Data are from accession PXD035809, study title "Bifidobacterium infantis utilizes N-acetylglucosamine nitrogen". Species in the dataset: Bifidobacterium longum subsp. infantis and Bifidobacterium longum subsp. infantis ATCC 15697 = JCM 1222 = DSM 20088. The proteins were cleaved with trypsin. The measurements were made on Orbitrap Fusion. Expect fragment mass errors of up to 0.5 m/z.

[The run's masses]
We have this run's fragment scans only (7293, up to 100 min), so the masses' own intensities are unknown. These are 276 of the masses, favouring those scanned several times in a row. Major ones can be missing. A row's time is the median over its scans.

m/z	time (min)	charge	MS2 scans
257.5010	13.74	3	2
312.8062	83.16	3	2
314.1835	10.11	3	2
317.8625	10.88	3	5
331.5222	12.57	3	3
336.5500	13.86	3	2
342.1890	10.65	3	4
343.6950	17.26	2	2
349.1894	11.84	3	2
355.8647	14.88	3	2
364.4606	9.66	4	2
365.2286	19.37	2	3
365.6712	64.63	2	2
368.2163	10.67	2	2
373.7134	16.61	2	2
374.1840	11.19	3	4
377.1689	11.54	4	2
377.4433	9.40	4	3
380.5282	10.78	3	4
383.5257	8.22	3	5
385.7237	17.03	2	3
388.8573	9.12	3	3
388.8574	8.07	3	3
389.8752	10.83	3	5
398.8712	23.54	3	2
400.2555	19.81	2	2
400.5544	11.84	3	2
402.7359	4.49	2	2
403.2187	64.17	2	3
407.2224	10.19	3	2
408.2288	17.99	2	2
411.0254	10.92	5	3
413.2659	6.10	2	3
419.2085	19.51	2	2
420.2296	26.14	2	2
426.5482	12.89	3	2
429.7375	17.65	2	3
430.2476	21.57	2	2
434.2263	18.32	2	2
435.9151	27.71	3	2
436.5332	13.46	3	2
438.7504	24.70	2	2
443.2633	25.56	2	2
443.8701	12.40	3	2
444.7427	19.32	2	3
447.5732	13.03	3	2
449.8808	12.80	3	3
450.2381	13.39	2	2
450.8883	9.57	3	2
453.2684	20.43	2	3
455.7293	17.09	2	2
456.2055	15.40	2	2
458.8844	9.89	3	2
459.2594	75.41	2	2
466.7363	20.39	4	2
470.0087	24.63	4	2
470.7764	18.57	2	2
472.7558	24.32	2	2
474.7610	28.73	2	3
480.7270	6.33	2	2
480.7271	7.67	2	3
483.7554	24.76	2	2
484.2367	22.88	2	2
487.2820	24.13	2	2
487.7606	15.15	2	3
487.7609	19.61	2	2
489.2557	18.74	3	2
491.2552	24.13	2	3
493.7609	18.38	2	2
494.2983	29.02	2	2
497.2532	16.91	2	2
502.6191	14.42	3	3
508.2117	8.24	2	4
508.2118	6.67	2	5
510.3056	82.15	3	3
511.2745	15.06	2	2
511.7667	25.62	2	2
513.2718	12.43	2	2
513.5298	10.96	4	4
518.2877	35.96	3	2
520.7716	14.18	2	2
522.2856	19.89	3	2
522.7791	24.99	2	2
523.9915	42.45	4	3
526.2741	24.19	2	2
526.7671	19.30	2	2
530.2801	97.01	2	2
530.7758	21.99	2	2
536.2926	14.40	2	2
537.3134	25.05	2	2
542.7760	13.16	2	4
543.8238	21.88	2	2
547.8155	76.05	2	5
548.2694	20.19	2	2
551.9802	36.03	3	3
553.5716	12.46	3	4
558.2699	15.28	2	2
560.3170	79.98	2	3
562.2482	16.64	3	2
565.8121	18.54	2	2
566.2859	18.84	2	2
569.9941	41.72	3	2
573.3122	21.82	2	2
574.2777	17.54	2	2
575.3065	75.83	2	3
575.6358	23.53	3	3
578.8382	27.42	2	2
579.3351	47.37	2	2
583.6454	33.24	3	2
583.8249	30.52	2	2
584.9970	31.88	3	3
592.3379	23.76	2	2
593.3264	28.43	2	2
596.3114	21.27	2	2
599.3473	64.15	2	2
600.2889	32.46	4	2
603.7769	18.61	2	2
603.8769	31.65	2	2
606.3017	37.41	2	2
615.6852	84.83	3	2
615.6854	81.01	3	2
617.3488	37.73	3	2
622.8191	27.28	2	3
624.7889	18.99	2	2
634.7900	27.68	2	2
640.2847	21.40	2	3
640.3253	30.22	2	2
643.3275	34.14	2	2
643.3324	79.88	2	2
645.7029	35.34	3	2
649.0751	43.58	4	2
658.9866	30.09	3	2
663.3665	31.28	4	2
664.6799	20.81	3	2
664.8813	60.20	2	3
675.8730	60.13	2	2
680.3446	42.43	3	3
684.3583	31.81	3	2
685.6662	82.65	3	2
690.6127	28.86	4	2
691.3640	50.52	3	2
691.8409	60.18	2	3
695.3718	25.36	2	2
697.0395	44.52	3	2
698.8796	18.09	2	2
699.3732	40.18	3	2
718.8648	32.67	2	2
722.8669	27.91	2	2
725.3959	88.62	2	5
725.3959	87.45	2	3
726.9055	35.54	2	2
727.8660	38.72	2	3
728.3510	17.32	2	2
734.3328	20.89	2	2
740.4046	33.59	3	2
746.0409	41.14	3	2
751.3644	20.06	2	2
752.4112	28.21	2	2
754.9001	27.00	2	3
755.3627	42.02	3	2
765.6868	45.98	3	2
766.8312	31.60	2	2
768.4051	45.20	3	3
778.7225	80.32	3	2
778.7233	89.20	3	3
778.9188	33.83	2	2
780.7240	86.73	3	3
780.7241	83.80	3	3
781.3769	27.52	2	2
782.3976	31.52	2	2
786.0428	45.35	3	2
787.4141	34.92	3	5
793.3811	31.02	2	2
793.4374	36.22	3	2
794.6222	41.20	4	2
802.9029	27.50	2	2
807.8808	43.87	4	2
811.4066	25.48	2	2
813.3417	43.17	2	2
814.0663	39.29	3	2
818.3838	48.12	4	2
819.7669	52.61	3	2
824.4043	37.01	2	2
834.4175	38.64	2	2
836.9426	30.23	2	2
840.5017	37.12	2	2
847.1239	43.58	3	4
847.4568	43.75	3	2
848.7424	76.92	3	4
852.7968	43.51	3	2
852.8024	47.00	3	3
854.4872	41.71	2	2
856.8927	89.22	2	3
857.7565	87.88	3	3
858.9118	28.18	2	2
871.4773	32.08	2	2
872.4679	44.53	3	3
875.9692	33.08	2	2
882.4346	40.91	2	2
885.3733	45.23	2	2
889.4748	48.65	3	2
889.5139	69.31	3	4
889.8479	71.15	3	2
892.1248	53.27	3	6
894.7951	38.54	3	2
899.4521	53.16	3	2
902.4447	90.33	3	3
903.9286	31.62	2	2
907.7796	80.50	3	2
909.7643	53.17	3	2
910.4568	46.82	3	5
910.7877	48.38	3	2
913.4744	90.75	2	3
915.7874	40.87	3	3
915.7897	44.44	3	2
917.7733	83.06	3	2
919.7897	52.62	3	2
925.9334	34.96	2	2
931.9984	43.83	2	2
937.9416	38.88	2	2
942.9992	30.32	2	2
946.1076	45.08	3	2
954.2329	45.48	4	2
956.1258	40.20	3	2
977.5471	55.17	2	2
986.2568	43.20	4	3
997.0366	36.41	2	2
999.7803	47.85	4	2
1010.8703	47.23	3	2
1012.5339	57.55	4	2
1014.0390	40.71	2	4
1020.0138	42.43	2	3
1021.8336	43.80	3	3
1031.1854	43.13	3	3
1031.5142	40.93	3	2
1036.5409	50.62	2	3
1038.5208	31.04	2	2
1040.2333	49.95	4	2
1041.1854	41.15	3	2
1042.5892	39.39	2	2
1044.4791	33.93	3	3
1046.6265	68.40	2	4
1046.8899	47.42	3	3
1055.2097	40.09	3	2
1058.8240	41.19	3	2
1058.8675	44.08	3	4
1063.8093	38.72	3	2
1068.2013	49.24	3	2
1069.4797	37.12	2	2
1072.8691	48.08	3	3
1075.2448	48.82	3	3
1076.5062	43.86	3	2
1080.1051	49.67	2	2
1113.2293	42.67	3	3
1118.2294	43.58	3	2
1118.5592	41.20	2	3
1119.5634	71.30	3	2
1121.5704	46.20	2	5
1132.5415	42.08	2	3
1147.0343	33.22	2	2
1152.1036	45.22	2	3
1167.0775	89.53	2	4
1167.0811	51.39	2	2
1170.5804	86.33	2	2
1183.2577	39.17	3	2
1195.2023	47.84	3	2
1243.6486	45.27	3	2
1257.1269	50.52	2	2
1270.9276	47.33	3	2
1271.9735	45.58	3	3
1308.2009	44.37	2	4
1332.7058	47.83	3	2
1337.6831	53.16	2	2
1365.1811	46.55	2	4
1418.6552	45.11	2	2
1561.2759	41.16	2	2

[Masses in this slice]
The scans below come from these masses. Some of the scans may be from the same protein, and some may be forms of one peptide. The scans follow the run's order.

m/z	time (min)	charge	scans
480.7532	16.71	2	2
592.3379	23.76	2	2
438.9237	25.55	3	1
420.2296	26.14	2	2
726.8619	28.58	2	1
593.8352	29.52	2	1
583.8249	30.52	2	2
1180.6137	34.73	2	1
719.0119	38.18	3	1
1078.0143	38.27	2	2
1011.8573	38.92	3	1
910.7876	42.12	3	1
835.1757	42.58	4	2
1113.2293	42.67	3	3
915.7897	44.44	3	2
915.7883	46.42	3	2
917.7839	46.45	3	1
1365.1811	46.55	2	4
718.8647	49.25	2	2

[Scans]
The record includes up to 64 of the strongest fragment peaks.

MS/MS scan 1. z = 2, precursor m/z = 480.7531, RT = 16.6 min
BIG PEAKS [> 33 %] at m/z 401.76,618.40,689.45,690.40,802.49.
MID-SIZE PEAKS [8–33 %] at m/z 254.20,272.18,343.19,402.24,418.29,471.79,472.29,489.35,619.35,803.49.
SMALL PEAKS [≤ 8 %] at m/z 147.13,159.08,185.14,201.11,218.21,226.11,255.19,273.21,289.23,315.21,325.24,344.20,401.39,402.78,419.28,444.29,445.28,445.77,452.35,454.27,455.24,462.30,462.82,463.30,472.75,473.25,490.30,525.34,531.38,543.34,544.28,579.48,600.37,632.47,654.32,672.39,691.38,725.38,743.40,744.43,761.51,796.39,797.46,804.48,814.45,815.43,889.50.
Marked peaks: 147.13 (y1 +K), 218.21 (y2 +A), 289.23 (y3 +A), 418.29 (y4 +E), 489.35 (y5 +A), 618.40 (y6 +E), 689.45 (y7 +A), 802.49 (y8 +I), 401.76 (y8++), 445.28 (y9++ +S), 159.08 (b2 +AS), 272.18 (b3 +I), 343.19 (b4 +A), 543.34 (b6 +EA), 743.40 (b8 +EA), 814.45 (b9 +A), 254.20 (b3-H2O), 325.24 (b4-H2O), 454.27 (b5-H2O), 525.34 (b6-H2O), 654.32 (b7-H2O), 725.38 (b8-H2O), 796.39 (b9-H2O), 315.21 (a4), 471.79 (precursor-H2O++), 419.28 (y4 iso1), 455.24 (b5-H2O iso1), 490.30 (y5 iso1), 544.28 (b6 iso1), 619.35 (y6 iso1), 690.40 (y7 iso1), 744.43 (b8 iso1), 797.46 (b9-H2O iso1), 803.49 (y8 iso1), 815.43 (b9 iso1)
Interpretation: ASIAEAEAAK
Match probability: 0.99
Source protein: Transketolase (Blon_1096, B7GQV6)

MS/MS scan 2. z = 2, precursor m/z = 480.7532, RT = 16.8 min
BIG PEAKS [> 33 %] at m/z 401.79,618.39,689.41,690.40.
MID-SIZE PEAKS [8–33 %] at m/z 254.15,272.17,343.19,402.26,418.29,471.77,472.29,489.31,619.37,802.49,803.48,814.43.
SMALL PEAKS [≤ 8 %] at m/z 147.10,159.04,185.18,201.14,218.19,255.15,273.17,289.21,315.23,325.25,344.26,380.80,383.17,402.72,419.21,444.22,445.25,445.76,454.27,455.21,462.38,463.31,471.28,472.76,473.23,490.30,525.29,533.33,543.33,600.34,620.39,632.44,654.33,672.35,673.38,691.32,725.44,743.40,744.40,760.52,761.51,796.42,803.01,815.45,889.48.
Same precursor as scan 1 and at about the same time. Shared peaks include that scan's y3, y4, y5, y6, y7, y8, y8++ and y9++.
Marked peaks: 218.19 (y2 +AK), 289.21 (y3 +A), 418.29 (y4 +E), 489.31 (y5 +A), 618.39 (y6 +E), 689.41 (y7 +A), 802.49 (y8 +I), 401.79 (y8++), 445.25 (y9++ +S), 159.04 (b2 +AS), 272.17 (b3 +I), 343.19 (b4 +A), 543.33 (b6 +EA), 743.40 (b8 +EA), 814.43 (b9 +A), 471.28 (y5-H2O), 254.15 (b3-H2O), 325.25 (b4-H2O), 454.27 (b5-H2O), 525.29 (b6-H2O), 654.33 (b7-H2O), 725.44 (b8-H2O), 796.42 (b9-H2O), 315.23 (a4), 471.77 (precursor-H2O++), 419.21 (y4 iso1), 455.21 (b5-H2O iso1), 490.30 (y5 iso1), 619.37 (y6 iso1), 690.40 (y7 iso1), 744.40 (b8 iso1), 815.45 (b9 iso1)
Interpretation: ASIAEAEAAK
Match probability: 0.99
Source protein: Transketolase (Blon_1096, B7GQV6)

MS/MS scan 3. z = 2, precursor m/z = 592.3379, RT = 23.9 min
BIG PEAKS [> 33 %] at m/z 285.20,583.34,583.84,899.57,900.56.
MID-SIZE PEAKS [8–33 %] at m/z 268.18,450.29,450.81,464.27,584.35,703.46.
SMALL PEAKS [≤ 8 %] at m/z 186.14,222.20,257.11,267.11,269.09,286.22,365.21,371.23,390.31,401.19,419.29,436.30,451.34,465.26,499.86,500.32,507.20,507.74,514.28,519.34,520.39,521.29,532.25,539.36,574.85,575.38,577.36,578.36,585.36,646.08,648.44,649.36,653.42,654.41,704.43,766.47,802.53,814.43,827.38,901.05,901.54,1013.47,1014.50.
Marked peaks: 390.31 (y4), 519.34 (y5 +E), 703.46 (y7 +LA), 899.57 (y9 +PV), 450.29 (y9++), 499.86 (y10++ +V), 186.14 (b2 +QG), 285.20 (b3 +V), 268.18 (b3-NH3), 365.21 (b4-NH3), 464.27 (b5-NH3), 577.36 (b6-NH3), 648.44 (b7-NH3), 257.11 (a3), 583.34 (precursor-H2O++), 465.26 (b5-NH3 iso1), 520.39 (y5 iso1), 578.36 (b6-NH3 iso1), 649.36 (b7-NH3 iso1), 704.43 (y7 iso1), 900.56 (y9 iso1)
Interpretation: QGVPVLAETAAK
Match probability: 0.99
Source protein: Transketolase (Blon_1096, B7GQV6)

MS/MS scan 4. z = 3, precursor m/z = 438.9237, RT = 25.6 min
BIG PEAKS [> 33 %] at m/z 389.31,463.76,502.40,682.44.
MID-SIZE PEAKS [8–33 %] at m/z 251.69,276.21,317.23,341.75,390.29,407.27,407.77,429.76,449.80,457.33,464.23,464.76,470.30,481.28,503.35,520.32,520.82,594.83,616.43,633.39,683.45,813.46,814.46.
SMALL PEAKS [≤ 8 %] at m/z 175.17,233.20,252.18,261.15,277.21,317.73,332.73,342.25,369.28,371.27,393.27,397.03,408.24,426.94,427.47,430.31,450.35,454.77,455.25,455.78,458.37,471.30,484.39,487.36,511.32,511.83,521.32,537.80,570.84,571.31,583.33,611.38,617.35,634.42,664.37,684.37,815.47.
Marked peaks: 175.17 (y1 +R), 276.21 (y2 +T), 389.31 (y3 +L), 502.40 (y4 +I), 251.69 (y4++), 633.39 (y5 +M), 317.23 (y5++), 429.76 (y8++ +PGA), 457.33 (b4), 611.38 (b6 +PG), 682.44 (b7 +A), 341.75 (b7++), 813.46 (b8 +M), 407.27 (b8++), 463.76 (b9++ +I), 520.32 (b10++ +L), 570.84 (b11++ +T), 371.27 (y3-H2O), 484.39 (y4-H2O), 616.43 (y5-NH3), 664.37 (b7-H2O), 390.29 (y3 iso1), 458.37 (b4 iso1), 503.35 (y4 iso1), 617.35 (y5-NH3 iso1), 634.42 (y5 iso1), 683.45 (b7 iso1), 814.46 (b8 iso1)
Interpretation: KNTLPGAMILTR
Match probability: 0.99
Source protein: Transketolase (Blon_1096, B7GQV6)

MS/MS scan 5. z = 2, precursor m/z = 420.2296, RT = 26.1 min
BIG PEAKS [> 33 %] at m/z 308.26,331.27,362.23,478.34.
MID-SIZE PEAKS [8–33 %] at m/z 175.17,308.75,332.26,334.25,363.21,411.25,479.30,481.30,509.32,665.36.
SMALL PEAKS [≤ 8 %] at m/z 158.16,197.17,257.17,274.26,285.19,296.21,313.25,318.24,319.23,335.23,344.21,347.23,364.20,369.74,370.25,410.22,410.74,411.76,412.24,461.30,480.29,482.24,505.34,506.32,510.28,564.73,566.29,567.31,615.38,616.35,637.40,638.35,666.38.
Marked peaks: 175.17 (y1 +R), 274.26 (y2 +V), 331.27 (y3 +G), 478.34 (y4 +F), 615.38 (y5 +H), 308.26 (y5++), 362.23 (b3 +[Gln->pyro-Glu]-QLH), 509.32 (b4 +F), 566.29 (b5 +G), 665.36 (b6 +V), 334.25 (a3), 481.30 (a4), 637.40 (a6), 411.25 (precursor-H2O++), 363.21 (b3 iso1), 479.30 (y4 iso1), 510.28 (b4 iso1), 567.31 (b5 iso1), 616.35 (y5 iso1), 666.38 (b6 iso1)
Interpretation: [Gln->pyro-Glu]-QLHFGVR
Match probability: 0.99
Source protein: Transketolase (Blon_1096, B7GQV6)

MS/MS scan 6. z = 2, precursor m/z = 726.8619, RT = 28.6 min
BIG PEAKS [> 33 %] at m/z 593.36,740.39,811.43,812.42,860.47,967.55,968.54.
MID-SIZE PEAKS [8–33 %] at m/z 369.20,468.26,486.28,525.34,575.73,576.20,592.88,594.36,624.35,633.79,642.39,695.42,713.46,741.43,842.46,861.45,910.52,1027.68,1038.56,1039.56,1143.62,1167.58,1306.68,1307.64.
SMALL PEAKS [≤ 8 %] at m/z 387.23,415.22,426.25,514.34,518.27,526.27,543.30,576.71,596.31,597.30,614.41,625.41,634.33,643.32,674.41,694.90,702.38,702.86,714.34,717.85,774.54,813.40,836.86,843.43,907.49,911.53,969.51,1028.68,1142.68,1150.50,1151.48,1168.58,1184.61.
Marked peaks: 593.36 (y4), 740.39 (y5 +M[Oxidation]), 811.43 (y6 +A), 910.52 (y7 +V), 967.55 (y8 +G), 1038.56 (y9 +A), 1167.58 (y10 +E), 633.79 (y11++ +V), 415.22 (b4), 486.28 (b5 +A), 543.30 (b6 +G), 642.39 (b7 +V), 713.46 (b8 +A), 860.47 (b9 +M[Oxidation]), 1143.62 (b11 +PW), 1306.68 (b12 +Y), 1150.50 (y10-NH3), 468.26 (b5-H2O), 525.34 (b6-H2O), 624.35 (b7-H2O), 695.42 (b8-H2O), 842.46 (b9-H2O), 387.23 (a4), 614.41 (a7), 526.27 (b6-H2O iso1), 594.36 (y4 iso1), 625.41 (b7-H2O iso1), 643.32 (b7 iso1), 714.34 (b8 iso1), 741.43 (y5 iso1), 812.42 (y6 iso1), 843.43 (b9-H2O iso1), 861.45 (b9 iso1), 911.53 (y7 iso1), 968.54 (y8 iso1), 1039.56 (y9 iso1), 1151.48 (y10-NH3 iso1), 1168.58 (y10 iso1), 1307.64 (b12 iso1)
Interpretation: VSVEAGVAM[Oxidation]PWYK
Match probability: 0.99
Source protein: Transketolase (Blon_1096, B7GQV6)

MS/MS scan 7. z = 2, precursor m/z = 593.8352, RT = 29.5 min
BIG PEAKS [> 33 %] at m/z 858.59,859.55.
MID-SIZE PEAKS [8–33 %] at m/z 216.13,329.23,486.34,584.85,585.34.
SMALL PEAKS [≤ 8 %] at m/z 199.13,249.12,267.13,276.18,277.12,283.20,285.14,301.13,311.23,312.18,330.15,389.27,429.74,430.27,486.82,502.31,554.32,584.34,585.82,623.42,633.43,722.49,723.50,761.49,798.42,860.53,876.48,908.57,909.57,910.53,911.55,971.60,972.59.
Relative to scan 4, this peptide measures about 128.09 Da lighter. Shared peaks include scan 4's y2, y3, y5 and y8++. Moved by the same mass: scan 4's b4 to 329.23 (b3 here), b7 to 554.32 (b6 here).
Marked peaks: 276.18 (y2 +TR), 389.27 (y3 +L), 633.43 (y5 +MI), 858.59 (y8 +PGA), 429.74 (y8++), 971.60 (y9 +L), 486.34 (y9++), 216.13 (b2 +NT), 329.23 (b3 +L), 554.32 (b6 +PGA), 798.42 (b8 +MI), 311.23 (b3-H2O), 301.13 (a3), 584.85 (precursor-H2O++), 859.55 (y8 iso1), 972.59 (y9 iso1)
Interpretation: NTLPGAMILTR
Match probability: 0.99
Source protein: Transketolase (Blon_1096, B7GQV6)

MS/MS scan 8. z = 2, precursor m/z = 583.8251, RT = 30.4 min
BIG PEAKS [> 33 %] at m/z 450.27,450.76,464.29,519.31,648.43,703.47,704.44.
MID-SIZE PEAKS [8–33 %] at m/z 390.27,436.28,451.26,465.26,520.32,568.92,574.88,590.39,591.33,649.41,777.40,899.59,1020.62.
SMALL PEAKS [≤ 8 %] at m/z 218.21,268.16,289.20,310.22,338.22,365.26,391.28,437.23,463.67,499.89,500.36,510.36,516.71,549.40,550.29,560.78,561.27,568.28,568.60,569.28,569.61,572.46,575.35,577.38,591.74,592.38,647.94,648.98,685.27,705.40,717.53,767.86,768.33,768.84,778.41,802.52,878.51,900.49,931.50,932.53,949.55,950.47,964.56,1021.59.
Against scan 3, the neutral mass is about 17.03 Da lighter. The peaks in common include that scan's y4, y5, y7, y9, y9++ and y10++. Moved by the same mass: scan 3's b3 to 268.16.
Marked peaks: 218.21 (y2 +AK), 289.20 (y3 +A), 390.27 (y4 +T), 519.31 (y5 +E), 590.39 (y6 +A), 703.47 (y7 +L), 802.52 (y8 +V), 899.59 (y9 +P), 450.27 (y9++), 499.89 (y10++ +V), 268.16 (b3 +[Gln->pyro-Glu]-QGV), 365.26 (b4 +P), 464.29 (b5 +V), 577.38 (b6 +L), 648.43 (b7 +A), 777.40 (b8 +E), 878.51 (b9 +T), 949.55 (b10 +A), 1020.62 (b11 +A), 572.46 (y6-H2O), 931.50 (b10-H2O), 436.28 (a5), 549.40 (a6), 574.88 (precursor-H2O++), 391.28 (y4 iso1), 465.26 (b5 iso1), 520.32 (y5 iso1), 591.33 (y6 iso1), 704.44 (y7 iso1), 778.41 (b8 iso1), 900.49 (y9 iso1), 950.47 (b10 iso1), 1021.59 (b11 iso1)
Interpretation: [Gln->pyro-Glu]-QGVPVLAETAAK
Match probability: 0.99
Source protein: Transketolase (Blon_1096, B7GQV6)

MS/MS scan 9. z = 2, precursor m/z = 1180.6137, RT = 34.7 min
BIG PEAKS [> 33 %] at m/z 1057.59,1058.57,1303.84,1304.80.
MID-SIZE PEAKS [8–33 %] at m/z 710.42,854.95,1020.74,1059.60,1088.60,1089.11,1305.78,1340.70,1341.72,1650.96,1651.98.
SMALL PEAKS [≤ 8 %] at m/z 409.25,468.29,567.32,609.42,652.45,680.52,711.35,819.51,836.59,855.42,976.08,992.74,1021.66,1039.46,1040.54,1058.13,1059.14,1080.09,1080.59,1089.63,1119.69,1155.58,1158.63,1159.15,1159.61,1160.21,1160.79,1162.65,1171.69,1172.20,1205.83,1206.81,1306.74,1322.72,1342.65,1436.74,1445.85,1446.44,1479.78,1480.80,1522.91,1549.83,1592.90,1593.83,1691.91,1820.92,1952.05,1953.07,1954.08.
Marked peaks: 409.25 (y3 +AYR), 609.42 (y5 +AE), 710.42 (y6 +T), 1057.59 (y9 +AFE), 1340.70 (y12 +PAD), 854.95 (y15++ +VIR), 976.08 (y17++ +LE), 1088.60 (y19++ +PQ), 652.45 (b6), 1020.74 (b9 +VIR), 1303.84 (b12 +PAD), 1650.96 (b15 +AFE), 1952.05 (b18 +TAE), 1039.46 (y9-H2O), 1155.58 (y10-NH3), 1322.72 (y12-H2O), 1479.78 (y13-NH3), 1592.90 (y14-NH3), 1691.91 (y15-NH3), 1820.92 (y16-NH3), 836.59 (a8), 992.74 (a9), 711.35 (y6 iso1), 1021.66 (b9 iso1), 1304.80 (b12 iso1), 1341.72 (y12 iso1), 1480.80 (y13-NH3 iso1), 1593.83 (y14-NH3 iso1), 1651.98 (b15 iso1), 1953.07 (b18 iso1)
Interpretation: AIPQLEVIRPADAFETAEAYR
Match probability: 0.90
Source protein: Transketolase (Blon_1096, B7GQV6)

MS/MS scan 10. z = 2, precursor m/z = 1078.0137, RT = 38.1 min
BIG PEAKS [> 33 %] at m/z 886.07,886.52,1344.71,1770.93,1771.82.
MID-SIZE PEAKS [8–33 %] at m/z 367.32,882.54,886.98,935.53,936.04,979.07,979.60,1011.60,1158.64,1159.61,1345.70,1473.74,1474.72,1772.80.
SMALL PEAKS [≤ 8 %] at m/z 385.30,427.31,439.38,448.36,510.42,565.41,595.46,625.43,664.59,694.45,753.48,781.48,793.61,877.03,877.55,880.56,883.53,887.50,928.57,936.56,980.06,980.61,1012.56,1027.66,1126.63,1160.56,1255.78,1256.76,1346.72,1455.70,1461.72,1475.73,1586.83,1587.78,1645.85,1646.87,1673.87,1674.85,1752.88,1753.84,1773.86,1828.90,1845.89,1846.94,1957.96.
Marked peaks: 439.38 (y3 +EYK), 510.42 (y4 +A), 625.43 (y5 +D), 753.48 (y6 +Q), 882.54 (y7 +E), 1011.60 (y8 +E), 1158.64 (y9 +F), 1344.71 (y10 +W), 1473.74 (y11 +E), 1586.83 (y12 +L), 1673.87 (y13 +S), 1770.93 (y14 +P), 886.07 (y14++), 935.53 (y15++ +V), 979.07 (y16++ +S), 385.30 (b4), 1645.85 (b14), 1845.89 (b16 +AE), 1455.70 (y11-H2O), 1752.88 (y14-H2O), 877.03 (y14-H2O++), 367.32 (b4-H2O), 664.59 (b7-H2O), 793.61 (b8-H2O), 1126.63 (b10-H2O), 1255.78 (b11-H2O), 1828.90 (b16-NH3), 883.53 (y7 iso1), 1012.56 (y8 iso1), 1159.61 (y9 iso1), 1345.70 (y10 iso1), 1474.72 (y11 iso1), 1587.78 (y12 iso1), 1646.87 (b14 iso1), 1674.85 (y13 iso1), 1771.82 (y14 iso1), 1846.94 (b16 iso1)
Interpretation: VVSVPSLEWFEEQDAEYK
Match probability: 0.99
Source protein: Transketolase (Blon_1096, B7GQV6)

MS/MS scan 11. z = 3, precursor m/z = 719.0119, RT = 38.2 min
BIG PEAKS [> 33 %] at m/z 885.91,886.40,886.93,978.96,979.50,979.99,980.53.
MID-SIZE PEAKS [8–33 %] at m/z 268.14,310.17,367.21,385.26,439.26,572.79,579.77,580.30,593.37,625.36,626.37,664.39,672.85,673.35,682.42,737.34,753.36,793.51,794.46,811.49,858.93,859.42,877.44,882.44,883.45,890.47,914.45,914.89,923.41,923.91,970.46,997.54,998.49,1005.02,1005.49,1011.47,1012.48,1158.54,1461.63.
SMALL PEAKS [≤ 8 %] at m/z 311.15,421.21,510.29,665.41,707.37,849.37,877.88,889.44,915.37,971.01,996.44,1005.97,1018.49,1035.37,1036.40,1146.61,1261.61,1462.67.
Same neutral mass as scan 10, at another charge and at about the same time. Recurring here: scan 10's y4, y5, y6, y7, y8, y9, y14++ and y16++.
Marked peaks: 310.17 (y2 +YK), 439.26 (y3 +E), 510.29 (y4 +A), 625.36 (y5 +D), 753.36 (y6 +Q), 882.44 (y7 +E), 1011.47 (y8 +E), 1158.54 (y9 +F), 579.77 (y9++), 672.85 (y10++ +W), 737.34 (y11++ +E), 885.91 (y14++ +PSL), 978.96 (y16++ +SV), 385.26 (b4), 682.42 (b7 +PSL), 811.49 (b8 +E), 997.54 (b9 +W), 572.79 (b10++ +F), 858.93 (b15++), 923.91 (b16++ +E), 1005.02 (b17++ +Y), 421.21 (y3-H2O), 268.14 (b3-H2O), 367.21 (b4-H2O), 793.51 (b8-H2O), 914.45 (b16-H2O++), 626.37 (y5 iso1), 794.46 (b8-H2O iso1), 883.45 (y7 iso1), 998.49 (b9 iso1), 1012.48 (y8 iso1)
Interpretation: VVSVPSLEWFEEQDAEYK
Match probability: 0.99
Source protein: Transketolase (Blon_1096, B7GQV6)

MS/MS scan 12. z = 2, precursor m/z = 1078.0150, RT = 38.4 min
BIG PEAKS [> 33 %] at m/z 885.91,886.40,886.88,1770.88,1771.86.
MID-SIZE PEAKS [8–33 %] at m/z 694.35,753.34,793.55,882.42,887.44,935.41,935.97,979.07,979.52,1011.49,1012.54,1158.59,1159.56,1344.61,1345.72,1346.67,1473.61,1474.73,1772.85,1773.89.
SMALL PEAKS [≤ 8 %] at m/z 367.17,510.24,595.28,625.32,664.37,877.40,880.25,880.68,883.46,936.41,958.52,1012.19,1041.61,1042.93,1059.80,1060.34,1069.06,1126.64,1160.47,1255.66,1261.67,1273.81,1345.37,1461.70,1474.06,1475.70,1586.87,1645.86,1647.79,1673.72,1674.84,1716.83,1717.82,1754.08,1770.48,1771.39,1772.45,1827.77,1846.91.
Same neutral mass as scan 11, at another charge and at about the same time. Recurring here: scan 11's y4, y5, y6, y7, y8, y9, y14++ and y16++.
Marked peaks: 510.24 (y4), 625.32 (y5 +D), 753.34 (y6 +Q), 882.42 (y7 +E), 1011.49 (y8 +E), 1158.59 (y9 +F), 1344.61 (y10 +W), 1473.61 (y11 +E), 1586.87 (y12 +L), 1673.72 (y13 +S), 1770.88 (y14 +P), 886.40 (y14++), 935.41 (y15++ +V), 979.07 (y16++ +S), 1273.81 (b11), 1645.86 (b14 +EQD), 1716.83 (b15 +A), 367.17 (b4-H2O), 793.55 (b8-H2O), 979.52 (b9-H2O), 1126.64 (b10-H2O), 1255.66 (b11-H2O), 1827.77 (b16-H2O), 1069.06 (precursor-H2O++), 883.46 (y7 iso1), 1159.56 (y9 iso1), 1674.84 (y13 iso1), 1717.82 (b15 iso1)
Interpretation: VVSVPSLEWFEEQDAEYK
Match probability: 0.99
Source protein: Transketolase (Blon_1096, B7GQV6)

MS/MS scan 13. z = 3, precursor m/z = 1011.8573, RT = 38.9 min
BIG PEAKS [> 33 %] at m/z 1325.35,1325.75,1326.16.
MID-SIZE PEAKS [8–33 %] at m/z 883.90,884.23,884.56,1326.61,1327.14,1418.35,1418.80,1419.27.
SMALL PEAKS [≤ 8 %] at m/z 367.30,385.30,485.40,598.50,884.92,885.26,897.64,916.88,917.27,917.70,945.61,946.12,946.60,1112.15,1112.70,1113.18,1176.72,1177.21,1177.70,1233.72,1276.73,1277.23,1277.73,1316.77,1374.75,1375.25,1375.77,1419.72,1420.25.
Against scan 11, this peptide measures about 878.54 Da heavier. Moved by the same mass, divided by the ion's charge: that scan's y10++ to 1112.15 (y19++ here), y11++ to 1176.72 (y20++ here), y14++ to 1325.35 (y23++ here), y16++ to 1418.35 (y25++ here).
Marked peaks: 1112.15 (y19++), 1176.72 (y20++ +E), 1325.35 (y23++ +PSL), 884.23 (y23+++), 1418.35 (y25++ +SV), 367.30 (b4-H2O)
Interpretation: VVSVPSLEWFEEQDAEYKEAVLPAAVK
Match probability: 0.90
Source protein: Transketolase (Blon_1096, B7GQV6)

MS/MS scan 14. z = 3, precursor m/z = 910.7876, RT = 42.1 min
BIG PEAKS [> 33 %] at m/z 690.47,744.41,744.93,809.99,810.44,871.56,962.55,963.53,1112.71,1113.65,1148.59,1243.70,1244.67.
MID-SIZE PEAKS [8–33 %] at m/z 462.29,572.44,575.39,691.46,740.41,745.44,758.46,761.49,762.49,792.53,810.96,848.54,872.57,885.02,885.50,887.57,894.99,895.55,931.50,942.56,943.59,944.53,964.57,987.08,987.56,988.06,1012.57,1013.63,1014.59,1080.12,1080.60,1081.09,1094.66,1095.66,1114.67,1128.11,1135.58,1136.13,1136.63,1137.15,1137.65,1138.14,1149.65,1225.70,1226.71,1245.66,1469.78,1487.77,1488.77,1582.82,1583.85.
Marked peaks: 462.29 (y5), 575.39 (y6 +L), 690.47 (y7 +D), 761.49 (y8 +A), 848.54 (y9 +S), 962.55 (y11 +GG), 1148.59 (y12 +W), 1487.77 (y15 +PEL), 744.41 (y15++), 809.99 (y16++ +M), 894.99 (y18++ +AV), 987.08 (y20++ +IA), 1080.12 (y22++ +N[Deamidated]A), 1136.63 (y23++ +L), 572.44 (b7), 758.46 (b9 +N[Deamidated]A), 871.56 (b10 +I), 942.56 (b11 +A), 1013.63 (b12 +A), 1112.71 (b13 +V), 1243.70 (b14 +M), 1469.78 (b16 +PE), 1582.82 (b17 +L), 885.02 (b18++ +W), 887.57 (y10-H2O), 944.53 (y11-H2O), 740.41 (b9-H2O), 1094.66 (b13-H2O), 1225.70 (b14-H2O), 691.46 (y7 iso1), 762.49 (y8 iso1), 872.57 (b10 iso1), 943.59 (b11 iso1), 963.53 (y11 iso1), 1014.59 (b12 iso1), 1113.65 (b13 iso1), 1149.65 (y12 iso1), 1226.71 (b14-H2O iso1), 1244.67 (b14 iso1), 1488.77 (y15 iso1), 1583.85 (b17 iso1)
Interpretation: GASGSVLN[Deamidated]AIAAVMPELWGGSADLGGSNK
Match probability: 0.95
Source protein: Transketolase (Blon_1096, B7GQV6)

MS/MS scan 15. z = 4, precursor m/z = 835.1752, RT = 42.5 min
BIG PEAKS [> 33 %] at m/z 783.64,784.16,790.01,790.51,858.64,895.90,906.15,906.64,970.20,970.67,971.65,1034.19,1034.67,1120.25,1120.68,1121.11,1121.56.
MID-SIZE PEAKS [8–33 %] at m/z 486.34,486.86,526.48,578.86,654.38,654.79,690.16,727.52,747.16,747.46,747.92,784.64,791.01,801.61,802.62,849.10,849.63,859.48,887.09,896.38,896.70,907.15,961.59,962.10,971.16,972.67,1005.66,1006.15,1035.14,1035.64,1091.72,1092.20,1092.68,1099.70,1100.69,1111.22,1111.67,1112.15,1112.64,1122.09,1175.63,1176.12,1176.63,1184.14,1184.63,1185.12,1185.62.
Marked peaks: 849.10 (y16++), 906.15 (y17++ +N), 970.20 (y18++ +Q), 1005.66 (y19++ +A), 1034.19 (y20++ +G), 1091.72 (y21++ +D), 1120.25 (y22++ +G), 790.01 (y23+++ +Q), 895.90 (y26+++ +FGL), 526.48 (b5), 654.38 (b6 +Q), 801.61 (b7 +F), 858.64 (b8 +G), 1099.70 (b10 +LQ), 887.09 (b17++), 783.64 (y15++ or b7-H2O), 1184.14 (y23++ or b23-H2O++), 802.62 (b7 iso1), 859.48 (b8 iso1), 1100.69 (b10 iso1)
Interpretation: PVSIEQFGLQGDGAQNMIDLGITAEHVVEAAK
Match probability: 0.90
Source protein: Transketolase (Blon_1096, B7GQV6)

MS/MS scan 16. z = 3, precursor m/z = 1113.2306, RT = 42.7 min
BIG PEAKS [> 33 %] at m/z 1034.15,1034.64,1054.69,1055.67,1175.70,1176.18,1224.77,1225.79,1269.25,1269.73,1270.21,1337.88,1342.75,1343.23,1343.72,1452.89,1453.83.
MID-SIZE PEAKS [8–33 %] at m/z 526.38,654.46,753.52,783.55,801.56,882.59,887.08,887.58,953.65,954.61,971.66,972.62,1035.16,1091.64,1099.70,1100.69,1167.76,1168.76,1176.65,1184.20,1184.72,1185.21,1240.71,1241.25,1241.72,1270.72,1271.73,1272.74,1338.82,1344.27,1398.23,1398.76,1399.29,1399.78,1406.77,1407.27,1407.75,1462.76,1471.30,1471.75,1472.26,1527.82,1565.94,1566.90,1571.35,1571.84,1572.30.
The same neutral mass as scan 15, at another charge and at about the same time. The peaks in common include that scan's b5, b6, b7, b10, b17++, y20++ and y21++.
Marked peaks: 753.52 (y7), 882.59 (y8 +E), 953.65 (y9 +A), 1054.69 (y10 +T), 1167.76 (y11 +I), 1224.77 (y12 +G), 1337.88 (y13 +L), 1452.89 (y14 +D), 1565.94 (y15 +I), 1034.15 (y20++), 1091.64 (y21++ +D), 1240.71 (y24++ +LQG), 1269.25 (y25++ +G), 1342.75 (y26++ +F), 1406.77 (y27++ +Q), 1471.30 (y28++ +E), 1571.35 (y30++ +SI), 526.38 (b5), 654.46 (b6 +Q), 801.56 (b7 +F), 971.66 (b9 +GL), 1099.70 (b10 +Q), 1271.73 (b12 +GD), 1527.82 (b15 +GAQ), 887.08 (b17++ +NM), 783.55 (b7-H2O or y15++), 1184.20 (y23++ or b23-H2O++), 972.62 (b9 iso1), 1055.67 (y10 iso1), 1100.69 (b10 iso1), 1168.76 (y11 iso1), 1225.79 (y12 iso1), 1272.74 (b12 iso1), 1338.82 (y13 iso1), 1453.83 (y14 iso1), 1566.90 (y15 iso1)
Interpretation: PVSIEQFGLQGDGAQNMIDLGITAEHVVEAAK
Match probability: 0.99
Source protein: Transketolase (Blon_1096, B7GQV6)

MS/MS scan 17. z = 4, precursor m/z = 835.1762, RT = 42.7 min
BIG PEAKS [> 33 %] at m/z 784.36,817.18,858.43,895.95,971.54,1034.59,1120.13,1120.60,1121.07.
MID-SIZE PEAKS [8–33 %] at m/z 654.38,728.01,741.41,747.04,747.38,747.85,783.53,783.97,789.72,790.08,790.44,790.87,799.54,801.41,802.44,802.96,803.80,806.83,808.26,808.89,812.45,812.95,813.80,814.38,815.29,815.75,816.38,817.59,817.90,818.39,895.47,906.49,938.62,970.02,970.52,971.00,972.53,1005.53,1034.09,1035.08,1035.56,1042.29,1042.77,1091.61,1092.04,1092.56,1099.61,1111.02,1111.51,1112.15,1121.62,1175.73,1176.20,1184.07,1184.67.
Same precursor as scan 15 and at about the same time. The peaks in common include that scan's b7, b8, b10, y18++, y19++, y20++, y21++ and y22++.
Marked peaks: 970.02 (y18++), 1005.53 (y19++ +A), 1034.09 (y20++ +G), 1091.61 (y21++ +D), 1120.13 (y22++ +G), 654.38 (b6), 801.41 (b7 +F), 858.43 (b8 +G), 971.54 (b9 +L), 1099.61 (b10 +Q), 1184.07 (y23++ or b23-H2O++), 972.53 (b9 iso1)
Interpretation: PVSIEQFGLQGDGAQNMIDLGITAEHVVEAAK
Match probability: 0.90
Source protein: Transketolase (Blon_1096, B7GQV6)

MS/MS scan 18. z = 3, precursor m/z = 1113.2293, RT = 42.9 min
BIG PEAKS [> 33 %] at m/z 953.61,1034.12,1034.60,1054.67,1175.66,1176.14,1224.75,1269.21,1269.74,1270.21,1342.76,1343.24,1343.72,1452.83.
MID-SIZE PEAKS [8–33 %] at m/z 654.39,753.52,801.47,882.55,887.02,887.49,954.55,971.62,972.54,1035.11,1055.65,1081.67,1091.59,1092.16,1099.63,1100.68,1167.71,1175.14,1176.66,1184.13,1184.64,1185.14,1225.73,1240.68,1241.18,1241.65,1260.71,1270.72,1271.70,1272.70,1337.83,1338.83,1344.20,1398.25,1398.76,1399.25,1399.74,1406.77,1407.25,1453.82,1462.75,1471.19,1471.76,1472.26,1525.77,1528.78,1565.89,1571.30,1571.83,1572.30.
The same precursor as scan 16 and at about the same time. Shared peaks include scan 16's y20++, y21++, y24++, y25++, y26++, y27++, y28++ and y30++.
Marked peaks: 753.52 (y7), 882.55 (y8 +E), 953.61 (y9 +A), 1054.67 (y10 +T), 1167.71 (y11 +I), 1224.75 (y12 +G), 1337.83 (y13 +L), 1452.83 (y14 +D), 1565.89 (y15 +I), 1034.12 (y20++), 1091.59 (y21++ +D), 1240.68 (y24++ +LQG), 1269.21 (y25++ +G), 1342.76 (y26++ +F), 1406.77 (y27++ +Q), 1471.19 (y28++ +E), 1571.30 (y30++ +SI), 654.39 (b6), 801.47 (b7 +F), 971.62 (b9 +GL), 1099.63 (b10 +Q), 1271.70 (b12 +GD), 887.02 (b17++), 1081.67 (b10-H2O), 1184.13 (y23++ or b23-H2O++), 972.54 (b9 iso1), 1055.65 (y10 iso1), 1100.68 (b10 iso1), 1225.73 (y12 iso1), 1272.70 (b12 iso1), 1338.83 (y13 iso1), 1453.82 (y14 iso1)
Interpretation: PVSIEQFGLQGDGAQNMIDLGITAEHVVEAAK
Match probability: 0.99
Source protein: Transketolase (Blon_1096, B7GQV6)

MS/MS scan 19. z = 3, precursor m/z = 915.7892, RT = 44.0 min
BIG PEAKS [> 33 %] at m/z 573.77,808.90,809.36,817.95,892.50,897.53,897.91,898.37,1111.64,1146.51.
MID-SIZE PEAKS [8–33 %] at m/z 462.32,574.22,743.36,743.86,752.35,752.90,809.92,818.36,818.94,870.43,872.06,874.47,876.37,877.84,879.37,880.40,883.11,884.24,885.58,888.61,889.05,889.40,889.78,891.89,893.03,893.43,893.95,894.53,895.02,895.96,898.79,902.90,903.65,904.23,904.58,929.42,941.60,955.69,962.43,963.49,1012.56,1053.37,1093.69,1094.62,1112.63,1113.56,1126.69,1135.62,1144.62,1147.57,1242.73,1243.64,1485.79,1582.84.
Compared with scan 14, the neutral mass is about 15.00 Da heavier. Shared peaks include scan 14's y5 and y11. Moved by the same mass, divided by the ion's charge: scan 14's b18++ to 892.50, y15++ to 752.35, y16++ to 817.95, y18++ to 902.90.
Marked peaks: 462.32 (y5), 962.43 (y11), 752.35 (y15++), 817.95 (y16++ +M), 902.90 (y18++ +AV), 870.43 (b10), 941.60 (b11 +A), 1012.56 (b12 +A), 1111.64 (b13 +V), 1242.73 (b14 +M), 892.50 (b18++), 1146.51 (y12-H2O), 808.90 (y16-H2O++), 1093.69 (b13-H2O), 743.36 (y8-H2O or y15-H2O++), 963.49 (y11 iso1), 1112.63 (b13 iso1), 1147.57 (y12-H2O iso1), 1243.64 (b14 iso1)
Interpretation: GASGSVLNAIAAVMPELW[Oxidation]GGSADLGGSNK
Match probability: 0.80
Alternative assignments: GASGSVLNAIAAVM[Oxidation]PELWGGSADLGGSNK 0.05
The peaks do not settle the modification site.
Source protein: Transketolase (Blon_1096, B7GQV6)

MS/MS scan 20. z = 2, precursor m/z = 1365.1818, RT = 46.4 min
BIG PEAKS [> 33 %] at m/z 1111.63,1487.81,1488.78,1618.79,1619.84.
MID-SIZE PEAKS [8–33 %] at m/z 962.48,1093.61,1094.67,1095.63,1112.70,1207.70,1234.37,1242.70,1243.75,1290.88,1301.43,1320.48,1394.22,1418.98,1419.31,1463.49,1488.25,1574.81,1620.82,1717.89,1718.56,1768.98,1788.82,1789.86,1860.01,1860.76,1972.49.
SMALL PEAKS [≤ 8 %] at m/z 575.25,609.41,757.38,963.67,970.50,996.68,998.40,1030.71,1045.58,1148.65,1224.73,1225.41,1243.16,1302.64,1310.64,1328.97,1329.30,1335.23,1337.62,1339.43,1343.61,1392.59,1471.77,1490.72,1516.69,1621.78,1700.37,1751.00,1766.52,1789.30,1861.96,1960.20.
Relative to scan 14, this peptide measures about 0.99 Da lighter. Shared peaks include that scan's y6, y11, y12 and y15.
Marked peaks: 575.25 (y6), 962.48 (y11), 1148.65 (y12 +W), 1487.81 (y15 +PEL), 1618.79 (y16 +M), 1717.89 (y17 +V), 1788.82 (y18 +A), 1860.01 (y19 +A), 1301.43 (y27++), 757.38 (b9), 1111.63 (b13), 1242.70 (b14 +M), 1093.61 (b13-H2O), 1224.73 (b14-H2O), 1751.00 (b18-NH3), 963.67 (y11 iso1), 1112.70 (b13 iso1), 1619.84 (y16 iso1)
Interpretation: GASGSVLNAIAAVMPELWGGSADLGGSNK
Match probability: 0.90
Source protein: Transketolase (Blon_1096, B7GQV6)

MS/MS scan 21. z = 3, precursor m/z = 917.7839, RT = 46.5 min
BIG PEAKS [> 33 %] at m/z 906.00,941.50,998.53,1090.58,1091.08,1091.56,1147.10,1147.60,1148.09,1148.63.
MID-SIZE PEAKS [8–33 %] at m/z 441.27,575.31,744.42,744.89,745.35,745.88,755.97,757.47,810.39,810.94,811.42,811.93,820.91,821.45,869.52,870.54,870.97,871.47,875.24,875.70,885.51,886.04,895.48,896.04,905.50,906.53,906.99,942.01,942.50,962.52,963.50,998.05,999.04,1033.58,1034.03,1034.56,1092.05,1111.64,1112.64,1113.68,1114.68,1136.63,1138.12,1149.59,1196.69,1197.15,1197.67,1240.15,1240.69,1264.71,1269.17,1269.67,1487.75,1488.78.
Marked peaks: nothing assigned
Interpretation: not identified

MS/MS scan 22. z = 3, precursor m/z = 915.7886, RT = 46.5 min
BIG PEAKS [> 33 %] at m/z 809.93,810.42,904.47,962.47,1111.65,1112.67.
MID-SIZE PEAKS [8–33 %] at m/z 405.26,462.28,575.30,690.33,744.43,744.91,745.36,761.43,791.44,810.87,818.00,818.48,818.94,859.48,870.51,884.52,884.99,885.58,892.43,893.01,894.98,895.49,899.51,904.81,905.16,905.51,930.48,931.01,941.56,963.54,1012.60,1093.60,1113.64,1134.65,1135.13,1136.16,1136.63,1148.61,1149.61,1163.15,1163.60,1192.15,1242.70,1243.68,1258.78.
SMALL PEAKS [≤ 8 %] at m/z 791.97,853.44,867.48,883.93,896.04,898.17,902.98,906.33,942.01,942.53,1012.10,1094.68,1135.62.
Compared with scan 20, the neutral mass is about 15.99 Da heavier. Recurring here: that scan's b13, y6, y11 and y12. Shifted by that mass: scan 20's b14 to 1258.78.
Marked peaks: 405.26 (y4), 462.28 (y5 +G), 575.30 (y6 +L), 690.33 (y7 +D), 761.43 (y8 +A), 905.51 (y10 +GS), 962.47 (y11 +G), 1148.61 (y12 +W), 818.00 (y16++), 867.48 (y17++ +V), 902.98 (y18++ +A), 870.51 (b10), 941.56 (b11 +A), 1012.60 (b12 +A), 1111.65 (b13 +V), 1258.78 (b14 +M[Oxidation]), 892.43 (b18++), 853.44 (b10-NH3), 1093.60 (b13-H2O), 744.43 (y15++ or y8-NH3), 906.33 (y10 iso1), 963.54 (y11 iso1), 1112.67 (b13 iso1), 1149.61 (y12 iso1)
Interpretation: GASGSVLNAIAAVM[Oxidation]PELWGGSADLGGSNK
Match probability: 0.90
Source protein: Transketolase (Blon_1096, B7GQV6)

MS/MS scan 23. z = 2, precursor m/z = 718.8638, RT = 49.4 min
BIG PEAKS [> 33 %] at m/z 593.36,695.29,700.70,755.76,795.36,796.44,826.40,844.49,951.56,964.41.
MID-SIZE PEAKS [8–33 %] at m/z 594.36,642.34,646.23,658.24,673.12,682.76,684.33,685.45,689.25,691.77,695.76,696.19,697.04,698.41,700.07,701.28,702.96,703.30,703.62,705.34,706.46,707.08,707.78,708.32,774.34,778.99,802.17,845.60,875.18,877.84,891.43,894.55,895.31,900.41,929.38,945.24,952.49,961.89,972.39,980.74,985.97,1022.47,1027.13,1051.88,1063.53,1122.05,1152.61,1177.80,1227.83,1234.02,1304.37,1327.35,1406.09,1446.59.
Against scan 6, this peptide measures about 16.00 Da lighter. The peaks in common include scan 6's b7 and y4. Moved by the same mass: scan 6's b9 to 844.49, y6 to 795.36, y7 to 894.55, y8 to 951.56, y9 to 1022.47.
Marked peaks: 593.36 (y4), 795.36 (y6 +AM), 894.55 (y7 +V), 951.56 (y8 +G), 1022.47 (y9 +A), 642.34 (b7), 844.49 (b9 +AM), 706.46 (y5-H2O), 594.36 (y4 iso1), 796.44 (y6 iso1), 845.60 (b9 iso1), 952.49 (y8 iso1)
Interpretation: VSVEAGVAMPWYK
Match probability: 0.90
Source protein: Transketolase (Blon_1096, B7GQV6)

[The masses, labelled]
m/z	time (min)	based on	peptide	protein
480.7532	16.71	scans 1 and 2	ASIAEAEAAK	Transketolase (B7GQV6)
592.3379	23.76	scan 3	QGVPVLAETAAK	Transketolase (B7GQV6)
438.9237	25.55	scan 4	KNTLPGAMILTR	Transketolase (B7GQV6)
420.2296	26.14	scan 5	[Gln->pyro-Glu]-QLHFGVR	Transketolase (B7GQV6)
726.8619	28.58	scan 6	VSVEAGVAM[Oxidation]PWYK	Transketolase (B7GQV6)
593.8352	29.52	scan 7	NTLPGAMILTR	Transketolase (B7GQV6)
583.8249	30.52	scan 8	[Gln->pyro-Glu]-QGVPVLAETAAK	Transketolase (B7GQV6)
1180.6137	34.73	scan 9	AIPQLEVIRPADAFETAEAYR	Transketolase (B7GQV6)
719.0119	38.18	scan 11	VVSVPSLEWFEEQDAEYK	Transketolase (B7GQV6)
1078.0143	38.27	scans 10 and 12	VVSVPSLEWFEEQDAEYK	Transketolase (B7GQV6)
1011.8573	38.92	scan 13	VVSVPSLEWFEEQDAEYKEAVLPAAVK	Transketolase (B7GQV6)
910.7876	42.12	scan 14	GASGSVLN[Deamidated]AIAAVMPELWGGSADLGGSNK	Transketolase (B7GQV6)
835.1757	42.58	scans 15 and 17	PVSIEQFGLQGDGAQNMIDLGITAEHVVEAAK	Transketolase (B7GQV6)
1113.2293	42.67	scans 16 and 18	PVSIEQFGLQGDGAQNMIDLGITAEHVVEAAK	Transketolase (B7GQV6)
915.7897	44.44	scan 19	GASGSVLNAIAAVMPELW[Oxidation]GGSADLGGSNK (site uncertain)	Transketolase (B7GQV6)
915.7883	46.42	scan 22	GASGSVLNAIAAVM[Oxidation]PELWGGSADLGGSNK	Transketolase (B7GQV6)
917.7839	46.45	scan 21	not assigned	-
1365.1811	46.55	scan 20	GASGSVLNAIAAVMPELWGGSADLGGSNK	Transketolase (B7GQV6)
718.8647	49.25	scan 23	VSVEAGVAMPWYK	Transketolase (B7GQV6)

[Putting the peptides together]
- Scans 1, 2, 3, 4, 5, 6, 7, 8, 9, 10, 11, 12, 13, 14, 15, 16, 17, 18, 19, 20, 22 and 23: 11 peptides of Transketolase (Blon_1096, B7GQV6). These scans cover residues 378-406, 434-440, 514-534, 540-563, 612-638, 641-653 and 661-702 of its 702 residues.